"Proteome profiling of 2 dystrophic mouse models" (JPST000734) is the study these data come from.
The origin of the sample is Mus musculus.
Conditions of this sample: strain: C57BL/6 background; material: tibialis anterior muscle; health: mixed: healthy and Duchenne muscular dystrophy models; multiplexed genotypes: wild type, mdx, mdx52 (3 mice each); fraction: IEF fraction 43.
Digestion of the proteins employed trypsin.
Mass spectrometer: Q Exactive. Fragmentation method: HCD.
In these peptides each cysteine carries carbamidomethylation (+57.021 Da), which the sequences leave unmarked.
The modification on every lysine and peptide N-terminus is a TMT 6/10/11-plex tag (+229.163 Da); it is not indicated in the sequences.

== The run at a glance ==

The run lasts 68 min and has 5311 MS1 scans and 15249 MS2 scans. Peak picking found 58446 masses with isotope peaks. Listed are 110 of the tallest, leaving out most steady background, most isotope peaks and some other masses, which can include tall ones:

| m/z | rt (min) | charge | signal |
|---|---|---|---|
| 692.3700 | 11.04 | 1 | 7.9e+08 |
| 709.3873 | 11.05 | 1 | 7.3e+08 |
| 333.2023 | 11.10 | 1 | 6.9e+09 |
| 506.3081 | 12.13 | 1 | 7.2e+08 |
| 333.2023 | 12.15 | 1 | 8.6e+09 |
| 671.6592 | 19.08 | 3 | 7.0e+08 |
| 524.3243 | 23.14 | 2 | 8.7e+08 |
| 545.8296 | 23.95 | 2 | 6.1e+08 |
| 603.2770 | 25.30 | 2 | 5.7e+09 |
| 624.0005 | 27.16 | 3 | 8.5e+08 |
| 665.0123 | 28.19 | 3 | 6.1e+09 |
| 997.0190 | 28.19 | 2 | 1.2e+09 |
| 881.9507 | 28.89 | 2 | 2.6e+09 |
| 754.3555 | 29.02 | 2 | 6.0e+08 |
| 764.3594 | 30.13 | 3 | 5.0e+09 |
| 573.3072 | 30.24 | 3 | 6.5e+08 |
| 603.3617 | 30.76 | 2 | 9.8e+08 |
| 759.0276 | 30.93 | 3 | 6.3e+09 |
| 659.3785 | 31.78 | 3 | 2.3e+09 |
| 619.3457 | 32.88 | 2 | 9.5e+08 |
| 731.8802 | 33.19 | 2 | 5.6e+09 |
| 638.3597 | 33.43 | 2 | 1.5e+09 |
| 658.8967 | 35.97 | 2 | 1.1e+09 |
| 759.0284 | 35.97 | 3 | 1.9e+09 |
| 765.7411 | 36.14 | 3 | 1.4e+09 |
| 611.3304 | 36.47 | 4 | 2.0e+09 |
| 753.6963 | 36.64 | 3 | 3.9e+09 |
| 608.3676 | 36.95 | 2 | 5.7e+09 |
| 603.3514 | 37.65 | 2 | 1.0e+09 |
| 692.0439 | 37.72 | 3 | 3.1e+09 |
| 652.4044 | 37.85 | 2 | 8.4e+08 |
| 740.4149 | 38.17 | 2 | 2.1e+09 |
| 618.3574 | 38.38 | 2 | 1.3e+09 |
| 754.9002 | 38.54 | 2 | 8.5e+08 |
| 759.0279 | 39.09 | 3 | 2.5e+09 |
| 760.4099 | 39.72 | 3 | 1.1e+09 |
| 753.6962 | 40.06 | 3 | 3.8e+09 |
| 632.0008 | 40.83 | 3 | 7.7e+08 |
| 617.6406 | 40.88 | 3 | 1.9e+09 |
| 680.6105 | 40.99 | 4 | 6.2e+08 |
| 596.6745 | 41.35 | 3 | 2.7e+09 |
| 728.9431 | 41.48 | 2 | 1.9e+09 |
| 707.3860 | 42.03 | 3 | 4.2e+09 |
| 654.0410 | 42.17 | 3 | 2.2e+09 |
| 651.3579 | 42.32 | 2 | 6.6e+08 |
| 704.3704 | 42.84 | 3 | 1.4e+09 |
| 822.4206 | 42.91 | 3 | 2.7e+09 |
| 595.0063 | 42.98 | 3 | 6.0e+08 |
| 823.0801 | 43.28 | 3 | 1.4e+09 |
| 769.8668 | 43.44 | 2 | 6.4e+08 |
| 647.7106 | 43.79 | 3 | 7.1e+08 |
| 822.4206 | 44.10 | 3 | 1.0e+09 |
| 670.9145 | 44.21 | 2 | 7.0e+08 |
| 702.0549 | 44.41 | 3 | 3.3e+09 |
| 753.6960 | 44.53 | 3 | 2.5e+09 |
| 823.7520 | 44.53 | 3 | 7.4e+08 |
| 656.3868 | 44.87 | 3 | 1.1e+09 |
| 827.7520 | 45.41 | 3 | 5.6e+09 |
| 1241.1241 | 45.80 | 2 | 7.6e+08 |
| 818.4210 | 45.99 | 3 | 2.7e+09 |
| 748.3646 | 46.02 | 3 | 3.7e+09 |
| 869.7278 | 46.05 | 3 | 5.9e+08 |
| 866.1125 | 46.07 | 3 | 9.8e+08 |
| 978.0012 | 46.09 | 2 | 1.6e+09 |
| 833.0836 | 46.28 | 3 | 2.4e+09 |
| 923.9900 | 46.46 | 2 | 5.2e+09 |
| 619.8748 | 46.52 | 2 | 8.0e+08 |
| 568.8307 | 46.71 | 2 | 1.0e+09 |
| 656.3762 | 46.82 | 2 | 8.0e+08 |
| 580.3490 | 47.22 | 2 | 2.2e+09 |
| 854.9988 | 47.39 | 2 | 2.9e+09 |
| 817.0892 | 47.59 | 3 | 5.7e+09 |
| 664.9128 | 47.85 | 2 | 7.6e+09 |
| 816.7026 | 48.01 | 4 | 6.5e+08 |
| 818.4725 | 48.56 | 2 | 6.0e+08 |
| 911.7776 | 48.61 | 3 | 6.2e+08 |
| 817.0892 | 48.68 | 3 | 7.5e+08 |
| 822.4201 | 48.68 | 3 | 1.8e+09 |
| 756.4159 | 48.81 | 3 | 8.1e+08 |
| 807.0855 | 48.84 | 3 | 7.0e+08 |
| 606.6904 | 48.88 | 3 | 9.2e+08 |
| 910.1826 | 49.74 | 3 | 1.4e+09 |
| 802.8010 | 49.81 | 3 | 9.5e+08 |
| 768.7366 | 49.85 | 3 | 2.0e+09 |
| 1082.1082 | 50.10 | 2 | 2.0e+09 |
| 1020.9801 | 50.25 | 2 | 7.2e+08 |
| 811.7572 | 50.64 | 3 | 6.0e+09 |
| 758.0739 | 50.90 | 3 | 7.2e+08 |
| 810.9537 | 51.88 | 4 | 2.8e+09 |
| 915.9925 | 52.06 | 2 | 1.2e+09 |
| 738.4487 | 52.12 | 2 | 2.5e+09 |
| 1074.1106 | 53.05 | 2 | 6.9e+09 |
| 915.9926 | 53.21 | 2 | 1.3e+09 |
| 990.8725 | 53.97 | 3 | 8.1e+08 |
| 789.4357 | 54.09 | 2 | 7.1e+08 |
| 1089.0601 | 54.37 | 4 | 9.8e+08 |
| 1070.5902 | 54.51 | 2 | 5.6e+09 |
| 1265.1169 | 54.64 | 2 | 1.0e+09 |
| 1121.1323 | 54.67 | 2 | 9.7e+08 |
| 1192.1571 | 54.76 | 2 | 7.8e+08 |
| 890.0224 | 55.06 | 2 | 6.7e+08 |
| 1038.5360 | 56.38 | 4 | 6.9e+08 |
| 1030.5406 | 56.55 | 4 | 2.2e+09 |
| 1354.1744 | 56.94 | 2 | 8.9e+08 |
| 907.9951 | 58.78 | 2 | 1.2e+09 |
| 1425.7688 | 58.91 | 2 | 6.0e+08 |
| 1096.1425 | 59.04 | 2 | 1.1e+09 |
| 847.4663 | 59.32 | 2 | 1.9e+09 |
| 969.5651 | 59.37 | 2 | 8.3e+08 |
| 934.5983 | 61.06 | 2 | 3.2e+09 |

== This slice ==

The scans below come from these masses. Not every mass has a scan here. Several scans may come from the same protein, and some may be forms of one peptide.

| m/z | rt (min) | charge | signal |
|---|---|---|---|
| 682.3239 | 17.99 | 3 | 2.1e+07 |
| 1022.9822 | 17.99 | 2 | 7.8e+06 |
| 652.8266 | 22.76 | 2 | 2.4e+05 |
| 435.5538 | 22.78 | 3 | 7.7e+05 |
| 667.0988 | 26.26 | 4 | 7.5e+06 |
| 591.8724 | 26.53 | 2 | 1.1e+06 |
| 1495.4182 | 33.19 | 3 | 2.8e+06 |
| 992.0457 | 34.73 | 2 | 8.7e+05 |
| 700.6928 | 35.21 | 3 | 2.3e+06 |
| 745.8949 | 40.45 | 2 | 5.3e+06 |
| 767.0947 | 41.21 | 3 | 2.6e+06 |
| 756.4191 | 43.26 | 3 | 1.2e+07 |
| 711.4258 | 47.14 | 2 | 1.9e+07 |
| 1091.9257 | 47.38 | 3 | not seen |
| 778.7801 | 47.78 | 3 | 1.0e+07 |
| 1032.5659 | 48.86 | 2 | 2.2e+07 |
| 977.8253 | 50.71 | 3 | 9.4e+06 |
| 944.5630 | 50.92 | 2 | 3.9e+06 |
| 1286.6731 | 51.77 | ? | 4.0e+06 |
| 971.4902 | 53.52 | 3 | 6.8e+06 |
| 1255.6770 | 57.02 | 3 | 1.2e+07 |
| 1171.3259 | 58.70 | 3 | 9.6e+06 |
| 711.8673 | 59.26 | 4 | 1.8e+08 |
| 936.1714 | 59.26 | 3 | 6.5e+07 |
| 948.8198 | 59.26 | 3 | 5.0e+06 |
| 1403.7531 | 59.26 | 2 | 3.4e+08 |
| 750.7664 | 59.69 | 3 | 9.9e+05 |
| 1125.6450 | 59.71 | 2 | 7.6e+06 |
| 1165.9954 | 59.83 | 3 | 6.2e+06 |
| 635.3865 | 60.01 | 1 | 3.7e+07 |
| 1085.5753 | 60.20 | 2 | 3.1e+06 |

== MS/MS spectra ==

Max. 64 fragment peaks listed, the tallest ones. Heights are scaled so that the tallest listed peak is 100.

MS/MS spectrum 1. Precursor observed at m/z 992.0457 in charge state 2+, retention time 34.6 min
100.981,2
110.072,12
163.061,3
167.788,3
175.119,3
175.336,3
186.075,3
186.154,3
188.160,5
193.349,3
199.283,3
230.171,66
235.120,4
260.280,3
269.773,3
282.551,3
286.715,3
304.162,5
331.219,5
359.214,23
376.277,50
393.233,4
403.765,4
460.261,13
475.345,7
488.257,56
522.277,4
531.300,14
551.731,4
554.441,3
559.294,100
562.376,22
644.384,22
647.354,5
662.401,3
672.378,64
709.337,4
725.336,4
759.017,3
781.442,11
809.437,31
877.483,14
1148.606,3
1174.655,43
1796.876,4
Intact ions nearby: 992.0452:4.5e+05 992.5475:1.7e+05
Peak labels: b3 = 559.294, tag ion = 230.171, b4 = 672.378, b2 = 488.257, y1 = 376.277, y9 = 1174.655, b5 = 809.437, b1 = 359.214, y3 = 562.376, a4 = 644.384, y6 = 877.483, a3 = 531.300, a2 = 460.261, immonium H = 110.072, a5 = 781.442, y2 = 475.345, y10-H2O++ = 647.354, a1 = 331.219, int. HP = 235.120
Candidates:
* EEAIHPSLGEESVK: high
Source protein: Nestin (Nes, Q6P5H2)

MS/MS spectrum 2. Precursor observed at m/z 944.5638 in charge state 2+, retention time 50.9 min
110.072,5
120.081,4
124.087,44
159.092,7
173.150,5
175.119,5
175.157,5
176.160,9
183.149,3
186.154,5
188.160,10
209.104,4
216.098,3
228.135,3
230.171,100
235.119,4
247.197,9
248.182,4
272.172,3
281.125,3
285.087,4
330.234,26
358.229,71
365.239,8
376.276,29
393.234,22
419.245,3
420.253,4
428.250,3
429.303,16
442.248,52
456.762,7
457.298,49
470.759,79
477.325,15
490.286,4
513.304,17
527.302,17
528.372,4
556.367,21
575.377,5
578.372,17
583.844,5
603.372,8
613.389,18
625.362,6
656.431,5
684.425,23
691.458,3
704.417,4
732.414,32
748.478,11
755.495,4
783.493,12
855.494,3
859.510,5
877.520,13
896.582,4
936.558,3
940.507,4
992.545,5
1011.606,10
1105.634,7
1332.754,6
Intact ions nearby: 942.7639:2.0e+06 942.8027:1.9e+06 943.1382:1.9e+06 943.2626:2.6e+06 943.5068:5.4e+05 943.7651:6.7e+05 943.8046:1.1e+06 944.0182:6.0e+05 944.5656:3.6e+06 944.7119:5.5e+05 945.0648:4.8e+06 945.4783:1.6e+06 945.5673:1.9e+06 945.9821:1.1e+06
Peak labels: tag ion = 230.171, b1 = 358.229, b2 = 457.298, y1 = 376.276, a1 = 330.234, b5 = 684.425, b3 = 556.367, b4 = 613.389, y3 = 578.372, a2 = 429.303, y2 = 477.325, y6 = 877.520, b6 = 783.493, y5 = 748.478, b8 = 1011.606, y8 = 1105.634, y11 = 1332.754, y7 = 992.545, y6-H2O = 859.510, a5 = 656.431, b7 = 896.582, a3 = 528.372, a6 = 755.495, y4 = 691.458, int. VGA = 228.135
Candidates:
* QVVGAVIDEGLTTK: high
Source protein: Uncharacterized protein C11orf98 homolog (Q9D937)

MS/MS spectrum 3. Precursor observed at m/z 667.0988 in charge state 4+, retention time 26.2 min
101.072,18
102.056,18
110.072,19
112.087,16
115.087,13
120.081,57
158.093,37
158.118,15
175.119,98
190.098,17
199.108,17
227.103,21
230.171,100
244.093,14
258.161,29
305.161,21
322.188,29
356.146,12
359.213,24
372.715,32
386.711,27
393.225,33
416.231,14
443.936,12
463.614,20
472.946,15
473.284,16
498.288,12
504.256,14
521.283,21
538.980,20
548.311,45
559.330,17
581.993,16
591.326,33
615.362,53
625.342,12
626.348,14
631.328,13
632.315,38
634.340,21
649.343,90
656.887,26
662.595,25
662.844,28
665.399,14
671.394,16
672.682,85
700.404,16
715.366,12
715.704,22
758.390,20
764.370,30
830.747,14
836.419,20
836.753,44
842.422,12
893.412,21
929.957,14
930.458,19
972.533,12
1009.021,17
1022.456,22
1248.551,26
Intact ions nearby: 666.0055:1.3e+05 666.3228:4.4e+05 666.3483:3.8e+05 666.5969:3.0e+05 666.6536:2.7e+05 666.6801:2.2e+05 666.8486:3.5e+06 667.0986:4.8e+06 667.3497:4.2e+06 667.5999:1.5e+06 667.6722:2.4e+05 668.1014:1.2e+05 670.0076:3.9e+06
Peak labels: tag ion = 230.171, y1 = 175.119, y5 = 649.343, b13+++ = 672.682, immonium F = 120.081, b10+++ = 548.311, y5-NH3 = 632.315, y1-NH3 = 158.093, y3 = 393.225, b11+++ = 591.326, y6 = 764.370, y2 = 322.188, b2++ = 258.161, precursor-NH3++++ 13C = 662.844, b4++ = 386.711, y10 = 1248.551, b7-NH3++ = 656.887, precursor-NH3++++ = 662.595, b1 = 359.213, b14+++ 13C = 715.704, y8 = 1022.456, b12+++ = 634.340, int. PE = 227.103, y4 = 521.283, y7 = 893.412, y2-NH3 = 305.161, immonium Q = 101.072, immonium E = 102.056, int. PE-CO = 199.108, int. KSPE = 671.394, b8-NH3++ = 700.404, b8+++ 13C = 473.284, immonium R-NH3 = 112.087, b8+++ = 472.946, y4-NH3 = 504.256, b3-NH3 = 626.348, int. DQ = 244.093, b7++ = 665.399, b5-NH3 = 842.422, b6 = 972.533, b7+++ = 443.936, int. PEE = 356.146, b14+++ = 715.366, b2-NH3 = 498.288
Candidates:
* ERQESLKSPEEEDQQAFR at M+1: high
Source protein: Nestin (Nes, Q6P5H2)

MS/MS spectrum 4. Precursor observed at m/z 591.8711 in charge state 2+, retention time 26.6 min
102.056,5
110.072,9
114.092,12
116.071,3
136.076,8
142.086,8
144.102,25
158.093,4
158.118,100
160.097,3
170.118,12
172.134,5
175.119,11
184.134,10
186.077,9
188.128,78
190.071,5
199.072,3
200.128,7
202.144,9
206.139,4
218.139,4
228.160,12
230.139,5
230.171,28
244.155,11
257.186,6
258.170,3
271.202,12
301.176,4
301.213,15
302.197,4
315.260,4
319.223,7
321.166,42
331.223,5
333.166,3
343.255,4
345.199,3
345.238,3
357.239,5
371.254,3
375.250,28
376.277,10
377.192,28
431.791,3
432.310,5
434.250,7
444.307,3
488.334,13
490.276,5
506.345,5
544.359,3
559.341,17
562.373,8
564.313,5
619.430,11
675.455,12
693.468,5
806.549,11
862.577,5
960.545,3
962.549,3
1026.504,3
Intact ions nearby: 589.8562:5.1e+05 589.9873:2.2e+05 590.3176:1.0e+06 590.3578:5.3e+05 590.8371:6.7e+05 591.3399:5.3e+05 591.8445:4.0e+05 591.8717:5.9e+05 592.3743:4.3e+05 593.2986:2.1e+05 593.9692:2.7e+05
Peak labels: -
Candidates: unassigned

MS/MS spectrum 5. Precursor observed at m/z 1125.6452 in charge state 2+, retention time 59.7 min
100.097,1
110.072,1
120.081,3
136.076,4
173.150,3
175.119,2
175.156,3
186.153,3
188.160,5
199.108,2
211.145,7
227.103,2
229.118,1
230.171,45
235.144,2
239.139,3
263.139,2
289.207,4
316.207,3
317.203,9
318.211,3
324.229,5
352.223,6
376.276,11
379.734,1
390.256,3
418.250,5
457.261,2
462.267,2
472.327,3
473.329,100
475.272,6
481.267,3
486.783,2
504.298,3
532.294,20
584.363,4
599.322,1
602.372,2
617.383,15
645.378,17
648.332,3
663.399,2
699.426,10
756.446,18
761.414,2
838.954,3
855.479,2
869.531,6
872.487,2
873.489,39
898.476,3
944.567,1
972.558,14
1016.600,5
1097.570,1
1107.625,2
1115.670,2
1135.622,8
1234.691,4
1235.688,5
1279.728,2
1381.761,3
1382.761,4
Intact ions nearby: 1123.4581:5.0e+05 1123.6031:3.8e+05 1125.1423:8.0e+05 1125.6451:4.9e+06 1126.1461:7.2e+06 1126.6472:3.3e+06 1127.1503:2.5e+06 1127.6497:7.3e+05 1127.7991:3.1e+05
Peak labels: y2 = 473.329, tag ion = 230.171, b7 = 873.489, b4 = 532.294, y5 = 756.446, b5 = 645.378, a5 = 617.383, b8 = 972.558, y1 = 376.276, y4 = 699.426, b1 = 317.203, b9 = 1135.622, y6 = 869.531, b3 = 475.272, b10 13C = 1235.688, b2 = 418.250, y7 = 1016.600, b10 = 1234.691, a1 = 289.207, y3-H2O = 584.363, immonium Y = 136.076, b11 13C = 1382.761, immonium F = 120.081, b11 = 1381.761, a2 = 390.256, a4 = 504.298, int. PE = 227.103, y3 = 602.372, int. PE-CO = 199.108, b3-H2O = 457.261, int. VY = 263.139, a9 = 1107.625, y8 = 1115.670, b7-H2O = 855.479, int. VY-CO = 235.144, int. LD = 229.118, a8 = 944.567
Candidates:
* STGGILDVYVFLGPEPK: high
Source protein: Lysosomal alpha-glucosidase (Gaa, P70699)

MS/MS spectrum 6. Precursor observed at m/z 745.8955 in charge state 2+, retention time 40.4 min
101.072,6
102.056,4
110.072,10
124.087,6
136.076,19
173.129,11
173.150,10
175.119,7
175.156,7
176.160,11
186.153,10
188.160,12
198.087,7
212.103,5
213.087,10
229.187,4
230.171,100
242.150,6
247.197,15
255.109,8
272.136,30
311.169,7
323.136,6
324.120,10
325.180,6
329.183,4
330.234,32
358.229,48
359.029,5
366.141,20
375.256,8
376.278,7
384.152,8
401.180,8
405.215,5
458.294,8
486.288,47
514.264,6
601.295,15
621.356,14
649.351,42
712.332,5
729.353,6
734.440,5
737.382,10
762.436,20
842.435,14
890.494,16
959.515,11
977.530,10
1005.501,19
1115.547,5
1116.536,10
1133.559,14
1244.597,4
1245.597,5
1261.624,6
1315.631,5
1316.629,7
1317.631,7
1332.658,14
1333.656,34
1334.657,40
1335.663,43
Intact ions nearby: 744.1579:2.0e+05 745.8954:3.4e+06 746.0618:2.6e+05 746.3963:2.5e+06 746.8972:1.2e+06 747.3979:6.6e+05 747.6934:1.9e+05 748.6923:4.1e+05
Peak labels: tag ion = 230.171, b1 = 358.229, b2 = 486.288, b3 = 649.351, a1 = 330.234, y2 = 272.136, b4 = 762.436, immonium Y = 136.076, y8 = 1005.501, b5 = 890.494, y5 = 601.295, y9 = 1133.559, y7 = 842.435, a3 = 621.356, b6-H2O = 959.515, precursor-NH3++ = 737.382, y9-NH3 = 1116.536, b6 = 977.530, y3-NH3 = 384.152, a2 = 458.294, y2-NH3 = 255.109, y3 = 401.180, int. LQS-H2O = 311.169, y1 = 175.119, y4 = 514.264, immonium Q = 101.072, y6 = 729.353, int. LQ = 242.150, y9-H2O = 1115.547, a4 = 734.440, int. QYL = 405.215, y6-NH3 = 712.332, immonium E = 102.056, int. LQS = 329.183
Candidates:
* QQYLQSIED(-18.01)R: fairly high
Source protein: Succinate dehydrogenase [ubiquinone] iron-sulfur subunit, mitochondrial (Sdhb, Q9CQA3)

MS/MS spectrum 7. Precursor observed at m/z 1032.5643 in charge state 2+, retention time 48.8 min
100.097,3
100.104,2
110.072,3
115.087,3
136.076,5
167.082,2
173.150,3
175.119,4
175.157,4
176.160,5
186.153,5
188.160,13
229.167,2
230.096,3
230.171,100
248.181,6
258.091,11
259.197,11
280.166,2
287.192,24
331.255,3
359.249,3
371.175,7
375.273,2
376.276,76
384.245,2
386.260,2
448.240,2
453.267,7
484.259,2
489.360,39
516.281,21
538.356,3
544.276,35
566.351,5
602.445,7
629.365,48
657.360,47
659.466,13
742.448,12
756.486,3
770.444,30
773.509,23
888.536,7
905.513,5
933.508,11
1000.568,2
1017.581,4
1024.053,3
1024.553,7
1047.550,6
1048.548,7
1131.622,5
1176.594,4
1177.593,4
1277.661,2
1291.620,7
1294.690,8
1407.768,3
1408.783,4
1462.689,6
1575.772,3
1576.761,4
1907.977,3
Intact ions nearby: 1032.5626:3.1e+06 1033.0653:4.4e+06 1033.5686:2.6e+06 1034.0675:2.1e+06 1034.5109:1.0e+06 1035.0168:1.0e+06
Peak labels: tag ion = 230.171, y1 = 376.276, a4 = 629.365, b4 = 657.360, y2 = 489.360, b3 = 544.276, b5 = 770.444, b1 = 287.192, y5 = 773.509, a3 = 516.281, y4 = 659.466, a5 = 742.448, int. PC = 258.091, a1 = 259.197, b6 = 933.508, y9 = 1294.690, b9 = 1291.620, y3 = 602.445, int. PCI = 371.175, y6 = 888.536, b7 13C = 1048.548, b7 = 1047.550, b11 = 1462.689, y8 = 1131.622, immonium Y = 136.076, a6 = 905.513, y10 13C = 1408.783, b8 13C = 1177.593, y7 = 1017.581, b8 = 1176.594, int. PC-CO = 230.096, y1-NH3 = 359.249, y5-NH3 = 756.486, b12 = 1575.772, y10 = 1407.768, precursor-NH3++ = 1024.053, b2 = 384.245, int. PCII = 484.259, y9-NH3 = 1277.661
Candidates:
* GPCIIYNEDNGIIK: high
Source protein: Large ribosomal subunit protein uL4 (Rpl4, Q9D8E6)

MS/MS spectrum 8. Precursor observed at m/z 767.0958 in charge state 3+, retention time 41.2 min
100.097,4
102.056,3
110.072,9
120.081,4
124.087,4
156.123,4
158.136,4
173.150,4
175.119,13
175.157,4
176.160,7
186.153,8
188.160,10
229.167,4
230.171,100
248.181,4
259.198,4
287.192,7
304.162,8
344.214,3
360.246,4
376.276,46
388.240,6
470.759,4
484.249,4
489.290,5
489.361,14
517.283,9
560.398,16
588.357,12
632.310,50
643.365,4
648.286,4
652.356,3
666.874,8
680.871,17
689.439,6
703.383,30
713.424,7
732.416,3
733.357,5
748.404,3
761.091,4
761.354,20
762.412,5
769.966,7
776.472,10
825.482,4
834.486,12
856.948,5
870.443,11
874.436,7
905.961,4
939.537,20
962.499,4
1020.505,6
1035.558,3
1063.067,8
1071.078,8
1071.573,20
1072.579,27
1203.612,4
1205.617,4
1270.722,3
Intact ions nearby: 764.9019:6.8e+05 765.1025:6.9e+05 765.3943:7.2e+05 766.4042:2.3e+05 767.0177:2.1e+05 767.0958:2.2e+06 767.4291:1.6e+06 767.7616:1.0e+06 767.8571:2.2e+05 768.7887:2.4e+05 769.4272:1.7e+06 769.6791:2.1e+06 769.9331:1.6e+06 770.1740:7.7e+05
Peak labels: -
Candidates: no reliable match

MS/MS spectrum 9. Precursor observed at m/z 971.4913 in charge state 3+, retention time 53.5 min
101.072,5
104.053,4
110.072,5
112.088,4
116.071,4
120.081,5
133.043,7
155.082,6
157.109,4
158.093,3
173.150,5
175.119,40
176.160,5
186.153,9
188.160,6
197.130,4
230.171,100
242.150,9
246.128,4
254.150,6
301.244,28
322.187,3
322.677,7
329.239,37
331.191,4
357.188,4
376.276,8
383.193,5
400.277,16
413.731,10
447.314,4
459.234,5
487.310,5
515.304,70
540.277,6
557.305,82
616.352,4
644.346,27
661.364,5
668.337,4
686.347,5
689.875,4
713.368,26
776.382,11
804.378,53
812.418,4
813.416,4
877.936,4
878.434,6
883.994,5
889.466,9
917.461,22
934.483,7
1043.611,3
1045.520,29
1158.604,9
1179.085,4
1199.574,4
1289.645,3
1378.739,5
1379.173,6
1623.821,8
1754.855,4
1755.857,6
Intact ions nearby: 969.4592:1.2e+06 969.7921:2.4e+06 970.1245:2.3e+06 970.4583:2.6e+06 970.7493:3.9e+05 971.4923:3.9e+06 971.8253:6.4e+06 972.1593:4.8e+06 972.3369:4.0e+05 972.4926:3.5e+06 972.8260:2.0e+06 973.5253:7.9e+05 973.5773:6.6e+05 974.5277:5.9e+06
Peak labels: tag ion = 230.171, y5 = 557.305, b3 = 515.304, b5 = 804.378, y1 = 175.119, b1 = 329.239, b7 = 1045.520, a1 = 301.244, b4 = 644.346, b6 = 917.461, b2 = 400.277, a5 = 776.382, a6 = 889.466, b8 = 1158.604, int. IQ = 242.150, y13 = 1623.821, immonium C(cam) = 133.043, y15++ = 934.483, int. PG = 155.082, y14++ 13C = 878.434, y5-NH3 = 540.277, y14 13C = 1755.857, int. PGV = 254.150, immonium F = 120.081, immonium Q = 101.072, int. EPGV = 383.193, y9++ = 661.364, a3 = 487.310, y6 = 686.347, y10 = 1378.739, a4 = 616.352, y13++ = 812.418, y14++ = 877.936, y10++ = 689.875, y14 = 1754.855, y1-H2O = 157.109, y6-H2O = 668.337, immonium R-NH3 = 112.088, immonium M = 104.053, y7 = 1043.611, b9 = 1289.645, y1-NH3 = 158.093
Candidates:
* VADECIQIMGGMGFMKEPGVER: high
Source protein: Very long-chain specific acyl-CoA dehydrogenase, mitochondrial (Acadvl, P50544)

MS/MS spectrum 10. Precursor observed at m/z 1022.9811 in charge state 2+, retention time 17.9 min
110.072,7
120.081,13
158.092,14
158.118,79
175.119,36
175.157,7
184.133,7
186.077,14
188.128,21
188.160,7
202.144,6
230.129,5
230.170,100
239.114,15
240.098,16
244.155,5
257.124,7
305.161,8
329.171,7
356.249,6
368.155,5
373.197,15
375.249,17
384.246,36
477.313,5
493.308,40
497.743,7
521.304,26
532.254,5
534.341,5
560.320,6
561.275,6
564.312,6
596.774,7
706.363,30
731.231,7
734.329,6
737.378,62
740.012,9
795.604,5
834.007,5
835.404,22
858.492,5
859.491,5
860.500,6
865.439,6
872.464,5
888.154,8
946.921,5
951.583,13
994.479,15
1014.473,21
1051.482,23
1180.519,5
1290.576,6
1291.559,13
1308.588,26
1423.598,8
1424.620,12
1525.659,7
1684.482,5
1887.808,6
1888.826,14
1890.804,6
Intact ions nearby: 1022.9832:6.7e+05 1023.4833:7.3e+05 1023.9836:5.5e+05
Peak labels: tag ion = 230.170, b5 = 737.378, a3 = 493.308, b2 = 384.246, y1 = 175.119, y5 = 706.363, y10 = 1308.588, b3 = 521.304, y8 = 1051.482, y6 = 835.404, precursor-NH3++ = 1014.473, int. HT = 239.114, b7 = 994.479, y1-NH3 = 158.092, y10-NH3 = 1291.559, immonium F = 120.081, y2-NH3 = 305.161, y11 = 1423.598, int. QQ = 257.124, immonium H = 110.072, b9-H2O++ = 596.774, b7++ = 497.743, y10-H2O = 1290.576, b6 = 865.439, a2 = 356.249, b11++ = 734.329, y4-NH3 = 561.275, y9 = 1180.519, b8-H2O++ = 532.254
Candidates:
* PGHTDQESEEQQQFR: high
Source protein: Calpain-3 (Capn3, Q64691)

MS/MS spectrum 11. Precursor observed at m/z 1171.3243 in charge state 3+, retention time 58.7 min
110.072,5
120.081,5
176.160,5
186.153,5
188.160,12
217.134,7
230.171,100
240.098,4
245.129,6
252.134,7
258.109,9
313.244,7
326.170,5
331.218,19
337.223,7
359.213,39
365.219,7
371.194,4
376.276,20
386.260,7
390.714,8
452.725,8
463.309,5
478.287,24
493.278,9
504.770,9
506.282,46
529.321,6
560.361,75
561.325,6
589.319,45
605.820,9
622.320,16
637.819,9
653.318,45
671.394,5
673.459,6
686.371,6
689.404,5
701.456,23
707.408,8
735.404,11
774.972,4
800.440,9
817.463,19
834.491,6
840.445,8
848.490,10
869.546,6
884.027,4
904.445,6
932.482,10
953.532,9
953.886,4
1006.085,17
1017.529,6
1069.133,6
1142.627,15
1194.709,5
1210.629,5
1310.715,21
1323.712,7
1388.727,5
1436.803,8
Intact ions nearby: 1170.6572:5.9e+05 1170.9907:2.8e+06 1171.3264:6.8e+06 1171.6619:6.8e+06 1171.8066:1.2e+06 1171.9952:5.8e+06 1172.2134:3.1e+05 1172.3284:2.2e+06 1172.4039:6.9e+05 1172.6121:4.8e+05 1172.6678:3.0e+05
Peak labels: tag ion = 230.171, y3 = 560.361, b2 = 506.282, b3-CH4SO = 589.319, b3 = 653.318, b1 = 359.213, a2 = 478.287, int. PFVK = 701.456, y10 = 1310.715, y1 = 376.276, a1 = 331.218, y5 = 817.463, y14++ = 1006.085, int. PPGLQE = 622.320, y8 = 1142.627, y6 = 932.482, int. QE = 258.109, b7-CH4SO = 953.532, int. PPGLQ = 493.278, y5-NH3 = 800.440, b6-CH4SO = 840.445, b11-CH4SO = 1436.803, b10-CH4SO = 1323.712, int. PF-CO = 217.134, int. PPGL = 365.219, int. PPG = 252.134, b7 = 1017.529, y11++ = 834.491, b6 = 904.445, int. PFVKPA = 869.546, b4-CH4SO = 686.371, int. PF = 245.129, y4 = 689.404, y2 = 463.309, b9-CH4SO = 1210.629, int. PID = 326.170, y4-H2O = 671.394, immonium F = 120.081, int. LQE = 371.194, y12++ = 884.027, int. QE-H2O = 240.098
Candidates:
* EFM(+15.99)PPGLQELIPFVKPAPIDQEPSK at M+1: high
Source protein: Serine--tRNA ligase, cytoplasmic (Sars1, P26638)

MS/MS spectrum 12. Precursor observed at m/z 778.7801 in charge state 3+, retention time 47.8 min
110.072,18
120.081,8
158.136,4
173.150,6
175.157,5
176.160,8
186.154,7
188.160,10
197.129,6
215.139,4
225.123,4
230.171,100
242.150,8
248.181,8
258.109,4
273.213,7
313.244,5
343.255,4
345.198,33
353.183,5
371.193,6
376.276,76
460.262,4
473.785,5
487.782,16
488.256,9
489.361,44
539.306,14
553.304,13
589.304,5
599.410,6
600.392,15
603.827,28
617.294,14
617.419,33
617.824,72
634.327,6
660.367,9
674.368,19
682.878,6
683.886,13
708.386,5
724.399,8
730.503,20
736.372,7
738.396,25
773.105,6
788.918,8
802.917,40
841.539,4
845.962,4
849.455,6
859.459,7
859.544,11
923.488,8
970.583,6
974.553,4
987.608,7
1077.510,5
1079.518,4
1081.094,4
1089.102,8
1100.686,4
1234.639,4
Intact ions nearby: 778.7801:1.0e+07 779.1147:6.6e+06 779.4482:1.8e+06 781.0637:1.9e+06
Peak labels: tag ion = 230.171, y1 = 376.276, b6++ = 617.824, y2 = 489.361, b9++ = 802.917, y3 = 617.419, b1 = 345.198, b8++ = 738.396, y4 = 730.503, b7++ = 674.368, b4++ = 487.782, y3-NH3 = 600.392, b3 = 617.294, b5++ = 553.304, y5 = 859.544, b2 = 488.256, b11++ = 923.488, int. LQ = 242.150, y6 = 987.608, b10++ = 859.459, precursor-NH3+++ = 773.105, int. ELQ = 371.193, y6-NH3 = 970.583, y3-H2O = 599.410, a3 = 589.304, int. ELQ-H2O = 353.183, b6 = 1234.639, y7 = 1100.686, int. QE = 258.109, b4 = 974.553, y5-H2O = 841.539, a2 = 460.262
Candidates:
* DE(+14.02)EKMELQEIQLK: low
* DE(+14.02)EKMEIQEIQLK: low
I/L variants: identical fragment masses.
Source protein: Tropomyosin alpha-1 chain (Tpm1, P58771) (or a close relative)

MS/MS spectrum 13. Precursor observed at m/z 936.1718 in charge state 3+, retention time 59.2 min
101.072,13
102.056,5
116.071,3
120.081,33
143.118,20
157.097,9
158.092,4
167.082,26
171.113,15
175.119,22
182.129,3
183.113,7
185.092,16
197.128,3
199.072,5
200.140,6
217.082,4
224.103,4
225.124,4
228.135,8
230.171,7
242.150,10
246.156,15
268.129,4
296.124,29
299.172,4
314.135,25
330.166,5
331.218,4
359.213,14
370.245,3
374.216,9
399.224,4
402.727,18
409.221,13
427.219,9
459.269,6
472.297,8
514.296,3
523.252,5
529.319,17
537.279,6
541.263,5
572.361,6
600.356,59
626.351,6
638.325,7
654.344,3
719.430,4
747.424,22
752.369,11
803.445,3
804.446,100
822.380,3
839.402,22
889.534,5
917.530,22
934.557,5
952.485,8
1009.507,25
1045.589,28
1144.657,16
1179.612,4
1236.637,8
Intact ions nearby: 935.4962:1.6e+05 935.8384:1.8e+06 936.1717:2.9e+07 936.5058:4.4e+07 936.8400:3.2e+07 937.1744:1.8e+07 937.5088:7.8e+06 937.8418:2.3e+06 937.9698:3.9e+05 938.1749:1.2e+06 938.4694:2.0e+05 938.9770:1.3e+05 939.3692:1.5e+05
Peak labels: b6 = 804.446, b4 = 600.356, immonium F = 120.081, int. PSE-H2O = 296.124, b8 = 1045.589, int. PS-H2O = 167.082, int. PSE = 314.135, y9 = 1009.507, y7 = 839.402, b5 = 747.424, b7 = 917.530, y1 = 175.119, int. LG-CO = 143.118, b3 = 529.319, int. PS = 185.092, b9 = 1144.657, int. LG = 171.113, y2 = 246.156, b1 = 359.213, immonium Q = 101.072, y3 = 409.221, y6 = 752.369, int. LQ = 242.150, int. PSEL = 427.219, int. PS-CO = 157.097, int. QV = 228.135, y12 = 1236.637, b2 = 472.297, y8 = 952.485, y5 = 638.325, tag ion = 230.171, a4 = 572.361, y4 = 537.279, int. QV-CO = 200.140, int. PSELGG = 541.263, a7 = 889.534, int. SE-H2O = 199.072, int. SEL = 330.166, immonium E = 102.056, int. GLQ = 299.172, a5 = 719.430, int. SE = 217.082, a1 = 331.218, y11 = 1179.612, y1-NH3 = 158.092, y7-NH3 = 822.380, int. VP = 197.128
Candidates:
* ELGAFGLQVPSELGGLGLSNTQYAR: high
Source protein: Very long-chain specific acyl-CoA dehydrogenase, mitochondrial (Acadvl, P50544)

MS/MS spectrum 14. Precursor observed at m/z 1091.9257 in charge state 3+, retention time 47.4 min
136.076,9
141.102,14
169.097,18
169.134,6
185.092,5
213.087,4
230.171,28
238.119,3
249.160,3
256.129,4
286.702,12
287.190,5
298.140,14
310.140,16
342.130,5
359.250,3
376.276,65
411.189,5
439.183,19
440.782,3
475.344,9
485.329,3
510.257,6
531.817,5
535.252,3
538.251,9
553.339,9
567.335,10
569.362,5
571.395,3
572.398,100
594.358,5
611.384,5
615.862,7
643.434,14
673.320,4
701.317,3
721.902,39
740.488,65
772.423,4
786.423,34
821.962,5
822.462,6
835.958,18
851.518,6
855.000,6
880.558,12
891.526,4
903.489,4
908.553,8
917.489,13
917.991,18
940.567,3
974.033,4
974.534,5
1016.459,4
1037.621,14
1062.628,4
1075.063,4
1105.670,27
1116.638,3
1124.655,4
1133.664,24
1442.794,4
Peak labels: y3 = 572.398, y1 = 376.276, y5 = 740.488, b13++ = 721.902, b14++ = 786.423, tag ion = 230.171, a10 = 1105.670, b10 = 1133.664, int. PPDE = 439.183, int. PA = 169.097, b15++ = 835.958, b16++ 13C = 917.991, int. PPD = 310.140, int. PAE = 298.140, y8 = 1037.621, int. PA-CO = 141.102, y4 = 643.434, b16++ = 917.489, y3++ = 286.702, a7 = 880.558, b10++ = 567.335, y2 = 475.344, int. PPDEV = 538.251, immonium Y = 136.076, b7 = 908.553, b11++ = 615.862, y6-H2O = 851.518, b17++ 13C = 974.534, b4-NH3 = 594.358, b4 = 611.384, b1 = 287.190, int. PS = 185.092, int. PDE = 342.130, b9++ = 531.817, y9 = 1124.655, int. PD = 213.087, b19++ = 1075.063, b7-NH3 = 891.526, b13 = 1442.794, b17++ = 974.033, b9 = 1062.628, int. SPA = 256.129, int. PPDEVY = 701.317, y7 = 940.567, int. SPA-H2O = 238.119, int. PGAPPD = 535.252, b10-NH3 = 1116.638, y1-NH3 = 359.250
Candidates:
* GPARPSLPGAPPDEVYLSDSPAEPAPVK at M+1: high
Source protein: Synaptopodin 2-like protein (Synpo2l, Q8BWB1)

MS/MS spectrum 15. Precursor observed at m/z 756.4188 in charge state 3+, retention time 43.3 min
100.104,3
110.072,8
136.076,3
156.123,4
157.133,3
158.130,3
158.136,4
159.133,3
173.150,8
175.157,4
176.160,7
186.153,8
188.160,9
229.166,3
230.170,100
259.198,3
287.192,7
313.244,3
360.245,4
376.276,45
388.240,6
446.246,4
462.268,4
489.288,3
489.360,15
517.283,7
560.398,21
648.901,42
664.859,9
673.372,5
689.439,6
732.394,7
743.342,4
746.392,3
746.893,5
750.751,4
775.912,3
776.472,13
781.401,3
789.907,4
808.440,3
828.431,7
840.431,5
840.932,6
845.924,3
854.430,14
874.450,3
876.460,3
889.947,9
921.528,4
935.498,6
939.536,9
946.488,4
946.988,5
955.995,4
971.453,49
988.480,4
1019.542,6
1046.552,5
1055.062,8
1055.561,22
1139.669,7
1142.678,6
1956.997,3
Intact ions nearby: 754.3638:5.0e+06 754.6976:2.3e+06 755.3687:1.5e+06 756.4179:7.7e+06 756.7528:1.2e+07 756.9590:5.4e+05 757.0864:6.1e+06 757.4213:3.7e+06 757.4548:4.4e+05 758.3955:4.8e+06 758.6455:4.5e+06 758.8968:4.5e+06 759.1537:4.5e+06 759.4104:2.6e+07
Peak labels: tag ion = 230.170, b7 = 971.453, y1 = 376.276, y7++ = 648.901, y3 = 560.398, y2 = 489.360, b11++ = 854.430, y5 = 776.472, b8++ = 664.859, b12++ = 889.947, y6 = 939.536, b1 = 287.192, b3 = 517.283, b2 = 388.240, y4 = 689.439, b9++ 13C = 746.893, b13++ 13C = 946.988, a2 = 360.245, b13++ = 946.488, b5 = 743.342, b10++ = 789.907, y6-H2O = 921.528, immonium Y = 136.076, a3 = 489.288, b9++ = 746.392, a1 = 259.198, b10-NH3++ = 781.401
Candidates:
* GTED(-18.01)ELDKYSEALK: medium
* GTEDELD(-18.01)KYSEALK: very low
* GTEDE(-18.01)LDKYSEALK: very low
The fragments leave the site open.
Source protein: Tropomyosin alpha-1 chain (Tpm1, P58771) (or a close relative)

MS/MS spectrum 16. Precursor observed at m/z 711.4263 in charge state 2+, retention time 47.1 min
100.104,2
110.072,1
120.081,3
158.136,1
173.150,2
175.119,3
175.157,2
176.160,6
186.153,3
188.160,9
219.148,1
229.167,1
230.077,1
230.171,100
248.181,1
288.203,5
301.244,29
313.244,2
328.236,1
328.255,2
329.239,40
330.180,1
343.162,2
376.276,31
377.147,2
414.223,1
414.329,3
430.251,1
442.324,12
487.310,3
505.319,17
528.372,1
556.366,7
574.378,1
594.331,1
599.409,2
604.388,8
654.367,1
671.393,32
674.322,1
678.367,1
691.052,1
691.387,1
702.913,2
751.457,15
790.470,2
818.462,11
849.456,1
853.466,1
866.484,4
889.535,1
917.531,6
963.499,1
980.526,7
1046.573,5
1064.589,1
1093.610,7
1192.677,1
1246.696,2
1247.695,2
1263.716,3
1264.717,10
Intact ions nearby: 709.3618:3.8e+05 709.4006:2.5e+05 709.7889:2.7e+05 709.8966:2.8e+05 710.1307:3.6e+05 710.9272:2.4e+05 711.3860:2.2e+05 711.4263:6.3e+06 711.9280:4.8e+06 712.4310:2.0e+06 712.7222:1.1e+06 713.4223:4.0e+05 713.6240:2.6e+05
Peak labels: tag ion = 230.171, b1 = 329.239, b4 = 671.393, y1 = 376.276, a1 = 301.244, y2 = 505.319, y4 = 751.457, b2 = 442.324, b5 = 818.462, y3 = 604.388, y6 = 980.526, b3 = 556.366, y7 = 1093.610, b6 = 917.531, b7 = 1046.573, y5 = 866.484, immonium F = 120.081, a2 = 414.329, y2-H2O = 487.310, precursor-NH3++ = 702.913, int. IND = 343.162, int. NDF = 377.147, a5 = 790.470, a3 = 528.372, a6 = 889.535, y6-NH3 = 963.499, b4-NH3 = 654.367, y5-NH3 = 849.456, int. ND = 230.077
Candidates:
* VINDFVEK: high
Source protein: Alpha-1-antitrypsin 1-2 (Serpina1b, P22599) (or a close relative)

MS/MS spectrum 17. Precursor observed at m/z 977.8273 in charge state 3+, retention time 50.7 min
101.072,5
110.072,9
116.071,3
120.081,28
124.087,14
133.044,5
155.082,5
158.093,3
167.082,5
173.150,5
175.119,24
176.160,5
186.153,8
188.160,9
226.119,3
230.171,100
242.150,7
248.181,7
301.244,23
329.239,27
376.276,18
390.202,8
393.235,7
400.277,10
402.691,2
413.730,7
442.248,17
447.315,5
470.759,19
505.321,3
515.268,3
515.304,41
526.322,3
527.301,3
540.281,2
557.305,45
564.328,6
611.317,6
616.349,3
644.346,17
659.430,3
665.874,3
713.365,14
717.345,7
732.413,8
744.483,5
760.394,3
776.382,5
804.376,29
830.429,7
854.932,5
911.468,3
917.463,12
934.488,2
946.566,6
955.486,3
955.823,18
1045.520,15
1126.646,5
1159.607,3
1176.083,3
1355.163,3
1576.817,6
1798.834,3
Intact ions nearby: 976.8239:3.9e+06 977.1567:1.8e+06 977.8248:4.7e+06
Peak labels: tag ion = 230.171, y5 = 557.305, b3 = 515.304, b5 = 804.376, immonium F = 120.081, b1 = 329.239, y1 = 175.119, a1 = 301.244, precursor-CH4SO+++ 13C = 955.823, b4 = 644.346, b7 = 1045.520, b6 = 917.463, b2 = 400.277, int. IQ = 242.150, immonium C(cam) = 133.044, immonium Q = 101.072, int. PG = 155.082, a5 = 776.382, precursor-CH4SO+++ = 955.486, int. CIQI = 515.268, a4 = 616.349, y1-NH3 = 158.093, y5-NH3 = 540.281
Candidates:
* VADECIQIM(+15.99)GGMGFMKEPGVER at M+3: very low
* VADECIQIMGGM(+15.99)GFMKEPGVER at M+3: very low
* VADECIQIMGGMGFM(+15.99)KEPGVER at M+3: very low
The fragments leave the site open.
Source protein: Very long-chain specific acyl-CoA dehydrogenase, mitochondrial (Acadvl, P50544)

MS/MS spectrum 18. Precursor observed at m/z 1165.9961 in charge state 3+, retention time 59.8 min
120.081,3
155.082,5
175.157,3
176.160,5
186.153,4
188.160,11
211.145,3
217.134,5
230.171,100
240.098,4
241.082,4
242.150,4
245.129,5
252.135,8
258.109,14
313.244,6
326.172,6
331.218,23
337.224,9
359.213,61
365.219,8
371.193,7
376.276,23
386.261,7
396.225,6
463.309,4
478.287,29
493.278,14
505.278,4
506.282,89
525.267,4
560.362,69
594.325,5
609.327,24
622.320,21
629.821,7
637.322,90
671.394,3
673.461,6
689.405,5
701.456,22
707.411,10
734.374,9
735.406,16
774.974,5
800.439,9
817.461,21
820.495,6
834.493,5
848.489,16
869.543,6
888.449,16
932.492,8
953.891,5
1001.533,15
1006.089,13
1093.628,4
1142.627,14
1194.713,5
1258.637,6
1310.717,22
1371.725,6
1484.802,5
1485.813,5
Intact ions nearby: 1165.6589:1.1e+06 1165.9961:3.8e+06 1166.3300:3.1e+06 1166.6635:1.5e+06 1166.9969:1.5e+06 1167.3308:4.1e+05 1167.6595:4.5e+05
Peak labels: tag ion = 230.171, b3 = 637.322, b2 = 506.282, y3 = 560.362, b1 = 359.213, a2 = 478.287, a3 = 609.327, y1 = 376.276, a1 = 331.218, y10 = 1310.717, int. PFVK = 701.456, y5 = 817.461, int. PPGLQE = 622.320, b6 = 888.449, b7 = 1001.533, int. PPGLQ = 493.278, y8 = 1142.627, int. QE = 258.109, y14++ = 1006.089, y5-NH3 = 800.439, b4 = 734.374, y6 = 932.492, int. PPG = 252.135, int. PPGL = 365.219, int. LQE = 371.193, int. PFVKPA = 869.543, b9 = 1258.637, int. PGLQ = 396.225, int. PID = 326.172, b10 = 1371.725, int. PG = 155.082, y4 = 689.405, b11 13C = 1485.813, y11++ = 834.493, int. PF = 245.129, int. PF-CO = 217.134, b11 = 1484.802, int. QE-H2O = 240.098, y2 = 463.309, int. PGLQE = 525.267, int. LQ = 242.150, immonium F = 120.081, int. IP = 211.145, y4-H2O = 671.394
Candidates:
* EFMPPGLQELIPFVKPAPIDQEPSK at M+1: high
Source protein: Serine--tRNA ligase, cytoplasmic (Sars1, P26638)

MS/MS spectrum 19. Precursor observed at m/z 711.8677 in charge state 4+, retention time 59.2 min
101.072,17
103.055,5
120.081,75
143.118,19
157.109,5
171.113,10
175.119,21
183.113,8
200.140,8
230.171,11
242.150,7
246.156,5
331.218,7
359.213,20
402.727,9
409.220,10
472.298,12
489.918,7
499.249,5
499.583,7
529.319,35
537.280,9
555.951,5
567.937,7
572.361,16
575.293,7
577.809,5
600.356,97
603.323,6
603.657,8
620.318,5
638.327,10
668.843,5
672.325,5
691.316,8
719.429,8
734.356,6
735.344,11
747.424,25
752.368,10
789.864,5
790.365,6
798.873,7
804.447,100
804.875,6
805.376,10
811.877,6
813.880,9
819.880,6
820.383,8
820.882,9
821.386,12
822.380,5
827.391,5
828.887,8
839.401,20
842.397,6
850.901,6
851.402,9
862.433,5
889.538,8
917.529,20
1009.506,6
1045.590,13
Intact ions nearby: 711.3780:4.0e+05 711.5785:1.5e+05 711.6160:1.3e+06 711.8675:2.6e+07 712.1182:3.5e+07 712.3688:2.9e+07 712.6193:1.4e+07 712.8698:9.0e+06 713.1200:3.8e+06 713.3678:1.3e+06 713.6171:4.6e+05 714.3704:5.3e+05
Against scan 13, the neutral mass is about 37.95 Da heavier. The peaks in common include that scan's y1, y2, y3, y4, y5, y6, y7 and y9.
Peak labels: b6 = 804.447, b4 = 600.356, immonium F = 120.081, b3 = 529.319, b5 = 747.424, y1 = 175.119, y7 = 839.401, b1 = 359.213, b7 = 917.529, int. LG-CO = 143.118, immonium Q = 101.072, a4 = 572.361, b8 = 1045.590, b2 = 472.298, y7-H2O = 821.386, y6-NH3 = 735.344, tag ion = 230.171, y6 = 752.368, int. LG = 171.113, y3 = 409.220, y5 = 638.327, y4 = 537.280, y16++ 13C = 851.402, a5 = 719.429, a7 = 889.538, int. LQ = 242.150, a1 = 331.218, y16++ = 850.901, y6-H2O = 734.356, y9 = 1009.506, y1-H2O = 157.109, y2 = 246.156, y5-H2O = 620.318, y7-NH3 = 822.380
Candidates:
* ELGAFGLQVPSELGGLGLSNTQYAR plus a calcium ion in place of two protons (+37.947 Da), site not determined: fairly high
Source protein: Very long-chain specific acyl-CoA dehydrogenase, mitochondrial (Acadvl, P50544)

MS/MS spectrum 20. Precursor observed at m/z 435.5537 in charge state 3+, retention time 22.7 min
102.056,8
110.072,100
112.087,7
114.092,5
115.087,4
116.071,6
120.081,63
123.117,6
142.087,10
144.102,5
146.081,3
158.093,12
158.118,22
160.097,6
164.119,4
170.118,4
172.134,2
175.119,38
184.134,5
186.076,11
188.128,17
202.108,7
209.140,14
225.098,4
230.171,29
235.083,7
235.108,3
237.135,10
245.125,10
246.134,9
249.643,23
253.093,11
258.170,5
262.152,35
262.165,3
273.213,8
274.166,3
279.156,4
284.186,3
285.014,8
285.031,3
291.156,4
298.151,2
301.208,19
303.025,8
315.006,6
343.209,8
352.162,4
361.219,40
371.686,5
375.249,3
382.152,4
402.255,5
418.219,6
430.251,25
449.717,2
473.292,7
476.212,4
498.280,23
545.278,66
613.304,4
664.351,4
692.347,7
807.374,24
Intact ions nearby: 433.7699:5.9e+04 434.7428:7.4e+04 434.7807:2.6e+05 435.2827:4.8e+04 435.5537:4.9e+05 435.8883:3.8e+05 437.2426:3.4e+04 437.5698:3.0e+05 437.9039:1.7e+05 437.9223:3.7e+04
Peak labels: immonium H = 110.072, b3 = 545.278, immonium F = 120.081, y3 = 361.219, y1 = 175.119, y2 = 262.152, tag ion = 230.171, b2 = 430.251, b5 = 807.374, y4++ = 249.643, y4 = 498.280, b1 = 301.208, int. HV-CO = 209.140, y1-NH3 = 158.093, int. DH = 253.093, y2-NH3 = 245.125, int. HV = 237.135, y3-H2O = 343.209, immonium E = 102.056, a1 = 273.213, b4 = 692.347, immonium R-NH3 = 112.087, a2 = 402.255, y6-H2O++ = 371.686, int. DH-CO = 225.098, y5 = 613.304, int. DHV = 352.162, a4 = 664.351, y5-H2O++ = 298.151
Candidates:
* AEDFDHVSR: high
Source protein: OTU domain-containing protein 4 (Otud4, B2RRE7)

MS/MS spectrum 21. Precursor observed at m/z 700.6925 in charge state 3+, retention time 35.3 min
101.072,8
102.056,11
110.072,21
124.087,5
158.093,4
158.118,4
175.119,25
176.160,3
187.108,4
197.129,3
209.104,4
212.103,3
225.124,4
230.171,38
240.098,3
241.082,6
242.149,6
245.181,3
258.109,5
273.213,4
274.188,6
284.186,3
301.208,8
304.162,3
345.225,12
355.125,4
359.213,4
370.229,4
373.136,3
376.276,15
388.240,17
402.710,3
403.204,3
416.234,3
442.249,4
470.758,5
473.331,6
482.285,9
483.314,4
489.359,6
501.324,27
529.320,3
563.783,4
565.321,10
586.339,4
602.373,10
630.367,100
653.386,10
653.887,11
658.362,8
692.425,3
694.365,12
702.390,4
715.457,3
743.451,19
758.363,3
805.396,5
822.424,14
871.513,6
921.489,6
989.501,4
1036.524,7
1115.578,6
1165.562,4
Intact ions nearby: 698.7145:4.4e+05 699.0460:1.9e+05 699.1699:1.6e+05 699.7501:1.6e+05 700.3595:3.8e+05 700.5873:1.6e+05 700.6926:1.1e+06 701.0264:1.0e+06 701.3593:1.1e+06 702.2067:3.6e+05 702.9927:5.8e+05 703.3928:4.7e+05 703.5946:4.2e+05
Peak labels: b4 = 630.367, tag ion = 230.171, b3 = 501.324, y1 = 175.119, immonium H = 110.072, b5 = 743.451, b2 = 388.240, y7-CH4SO = 822.424, y6-CH4SO = 694.365, y3 = 345.225, immonium E = 102.056, a4 = 602.373, y5-CH4SO = 565.321, y4 = 482.285, immonium Q = 101.072, b1 = 301.208, y9-CH4SO = 1036.524, b8 = 1115.578, a3 = 473.331, int. LQ = 242.149, b6 = 871.513, y2 = 274.188, y8-CH4SO = 921.489, int. QE = 258.109, y1-NH3 = 158.093, int. QED-H2O = 355.125, a1 = 273.213, int. HA = 209.104, y10-CH4SO = 1165.562, b2-H2O = 370.229, b3-H2O = 483.314, y6 = 758.363, int. QED = 373.136, a5 = 715.457, int. QE-H2O = 240.098
Candidates:
* ASLELQEDVQEM(+15.99)HAVR: high
Source protein: 5-aminolevulinate synthase, non-specific, mitochondrial (Alas1, Q8VC19)

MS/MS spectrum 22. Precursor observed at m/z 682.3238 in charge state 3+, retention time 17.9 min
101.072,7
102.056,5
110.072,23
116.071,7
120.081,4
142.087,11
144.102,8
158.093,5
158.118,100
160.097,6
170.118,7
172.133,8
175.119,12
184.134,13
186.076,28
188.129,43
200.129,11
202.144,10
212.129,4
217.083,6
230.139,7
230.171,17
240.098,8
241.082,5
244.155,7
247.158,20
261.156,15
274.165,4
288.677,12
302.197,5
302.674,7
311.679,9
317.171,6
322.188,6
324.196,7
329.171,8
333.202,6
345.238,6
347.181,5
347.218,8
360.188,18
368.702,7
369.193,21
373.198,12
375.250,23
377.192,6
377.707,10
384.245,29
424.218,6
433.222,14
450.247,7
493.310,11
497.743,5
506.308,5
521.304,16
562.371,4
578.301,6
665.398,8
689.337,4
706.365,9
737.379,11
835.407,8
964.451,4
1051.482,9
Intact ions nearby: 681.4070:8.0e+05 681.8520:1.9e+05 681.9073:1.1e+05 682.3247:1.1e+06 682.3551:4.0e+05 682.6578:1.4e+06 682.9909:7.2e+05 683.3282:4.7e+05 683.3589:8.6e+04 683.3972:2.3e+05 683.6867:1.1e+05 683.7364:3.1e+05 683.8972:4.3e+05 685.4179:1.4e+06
The same neutral mass as scan 10, at another charge and at about the same time. The peaks in common include that scan's b2, b3, b5, b7++, y1, y5, y6 and y8.
Peak labels: b2 = 384.245, immonium H = 110.072, b5++ = 369.193, b5-H2O++ = 360.188, tag ion = 230.171, b3 = 521.304, b3++ = 261.156, b6++ = 433.222, y1 = 175.119, b5 = 737.379, a3 = 493.310, y8 = 1051.482, b4++ = 311.679, y5 = 706.365, y6 = 835.407, b4-H2O++ = 302.674, y3 = 450.247, immonium Q = 101.072, y2 = 322.188, b6-H2O++ = 424.218, y4 = 578.301, immonium E = 102.056, b7++ = 497.743, y1-NH3 = 158.093, y7 = 964.451, y5-NH3 = 689.337, immonium F = 120.081
Candidates:
* PGHTDQESEEQQQFR: high
Source protein: Calpain-3 (Capn3, Q64691)

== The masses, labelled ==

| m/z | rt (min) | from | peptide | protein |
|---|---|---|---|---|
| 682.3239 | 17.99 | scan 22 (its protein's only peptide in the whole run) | PGHTDQESEEQQQFR | Capn3 (rests on one peptide) |
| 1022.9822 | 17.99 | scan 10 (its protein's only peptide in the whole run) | PGHTDQESEEQQQFR | Capn3 (rests on one peptide) |
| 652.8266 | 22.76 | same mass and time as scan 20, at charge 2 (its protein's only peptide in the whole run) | AEDFDHVSR | Otud4 (rests on one peptide) |
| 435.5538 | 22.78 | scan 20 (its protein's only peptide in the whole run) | AEDFDHVSR | Otud4 (rests on one peptide) |
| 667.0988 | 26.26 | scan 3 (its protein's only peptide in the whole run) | ERQESLKSPEEEDQQAFR at M+1 | Nes (rests on one peptide) |
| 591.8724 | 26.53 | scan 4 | unassigned | - |
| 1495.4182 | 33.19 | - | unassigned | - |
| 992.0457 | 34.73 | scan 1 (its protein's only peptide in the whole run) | EEAIHPSLGEESVK | Nes (rests on one peptide) |
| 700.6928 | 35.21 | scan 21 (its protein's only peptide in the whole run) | ASLELQEDVQEM(+15.99)HAVR | Alas1 (rests on one peptide) |
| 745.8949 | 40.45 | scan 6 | QQYLQSIED(-18.01)R | Sdhb |
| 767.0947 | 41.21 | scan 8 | unassigned | - |
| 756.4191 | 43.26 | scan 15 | GTED(-18.01)ELDKYSEALK (site uncertain) | Tpm1 (or a close relative) |
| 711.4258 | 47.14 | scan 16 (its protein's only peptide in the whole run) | VINDFVEK | Serpina1b (or a close relative) (rests on one peptide) |
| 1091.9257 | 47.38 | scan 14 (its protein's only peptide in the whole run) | GPARPSLPGAPPDEVYLSDSPAEPAPVK at M+1 | Synpo2l (rests on one peptide) |
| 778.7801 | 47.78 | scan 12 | DE(+14.02)EKMELQEIQLK (I or L uncertain) | Tpm1 (or a close relative) |
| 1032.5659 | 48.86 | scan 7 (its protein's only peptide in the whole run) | GPCIIYNEDNGIIK | Rpl4 (rests on one peptide) |
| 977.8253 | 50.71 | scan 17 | VADECIQIM(+15.99)GGMGFMKEPGVER at M+3 (site uncertain) | Acadvl |
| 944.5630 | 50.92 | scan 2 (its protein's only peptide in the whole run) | QVVGAVIDEGLTTK | Uncharacterized protein C11orf98 homolog (Q9D937) (rests on one peptide) |
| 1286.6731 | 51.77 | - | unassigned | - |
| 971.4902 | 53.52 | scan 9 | VADECIQIMGGMGFMKEPGVER | Acadvl |
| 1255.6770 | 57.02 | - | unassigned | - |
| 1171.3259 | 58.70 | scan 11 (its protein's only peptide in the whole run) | EFM(+15.99)PPGLQELIPFVKPAPIDQEPSK at M+1 | Sars1 (rests on one peptide) |
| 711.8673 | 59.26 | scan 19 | ELGAFGLQVPSELGGLGLSNTQYAR + a calcium ion in place of two protons (+37.947 Da) (site open) | Acadvl |
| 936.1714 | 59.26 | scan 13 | ELGAFGLQVPSELGGLGLSNTQYAR | Acadvl |
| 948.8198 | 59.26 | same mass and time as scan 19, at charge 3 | ELGAFGLQVPSELGGLGLSNTQYAR plus a calcium ion in place of two protons (+37.947 Da), site not determined | Acadvl |
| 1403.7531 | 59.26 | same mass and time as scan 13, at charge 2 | ELGAFGLQVPSELGGLGLSNTQYAR | Acadvl |
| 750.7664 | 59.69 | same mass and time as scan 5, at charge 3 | STGGILDVYVFLGPEPK | Gaa |
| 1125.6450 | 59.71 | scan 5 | STGGILDVYVFLGPEPK | Gaa |
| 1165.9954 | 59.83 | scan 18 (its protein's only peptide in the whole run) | EFMPPGLQELIPFVKPAPIDQEPSK at M+1 | Sars1 (rests on one peptide) |
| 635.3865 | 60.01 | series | likely an ethoxylated polymer, one of a series with steps of C2H4O | - |
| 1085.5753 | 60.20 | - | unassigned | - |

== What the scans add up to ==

- Scans 1 and 3: 2 peptides of Nestin (Nes, Q6P5H2). These scans cover residues 724-741 and 1374-1387 of its 1864 residues.
- Scans 9, 13, 17 and 19: 2 peptides of Very long-chain specific acyl-CoA dehydrogenase, mitochondrial (Acadvl, P50544). These scans cover residues 139-163 and 430-451 of its 656 residues.
- Scans 12 and 15: 2 peptides of Tropomyosin alpha-1 chain (Tpm1, P58771). These scans cover residues 52-65 and 137-149 of its 284 residues. Each could also come from a close relative.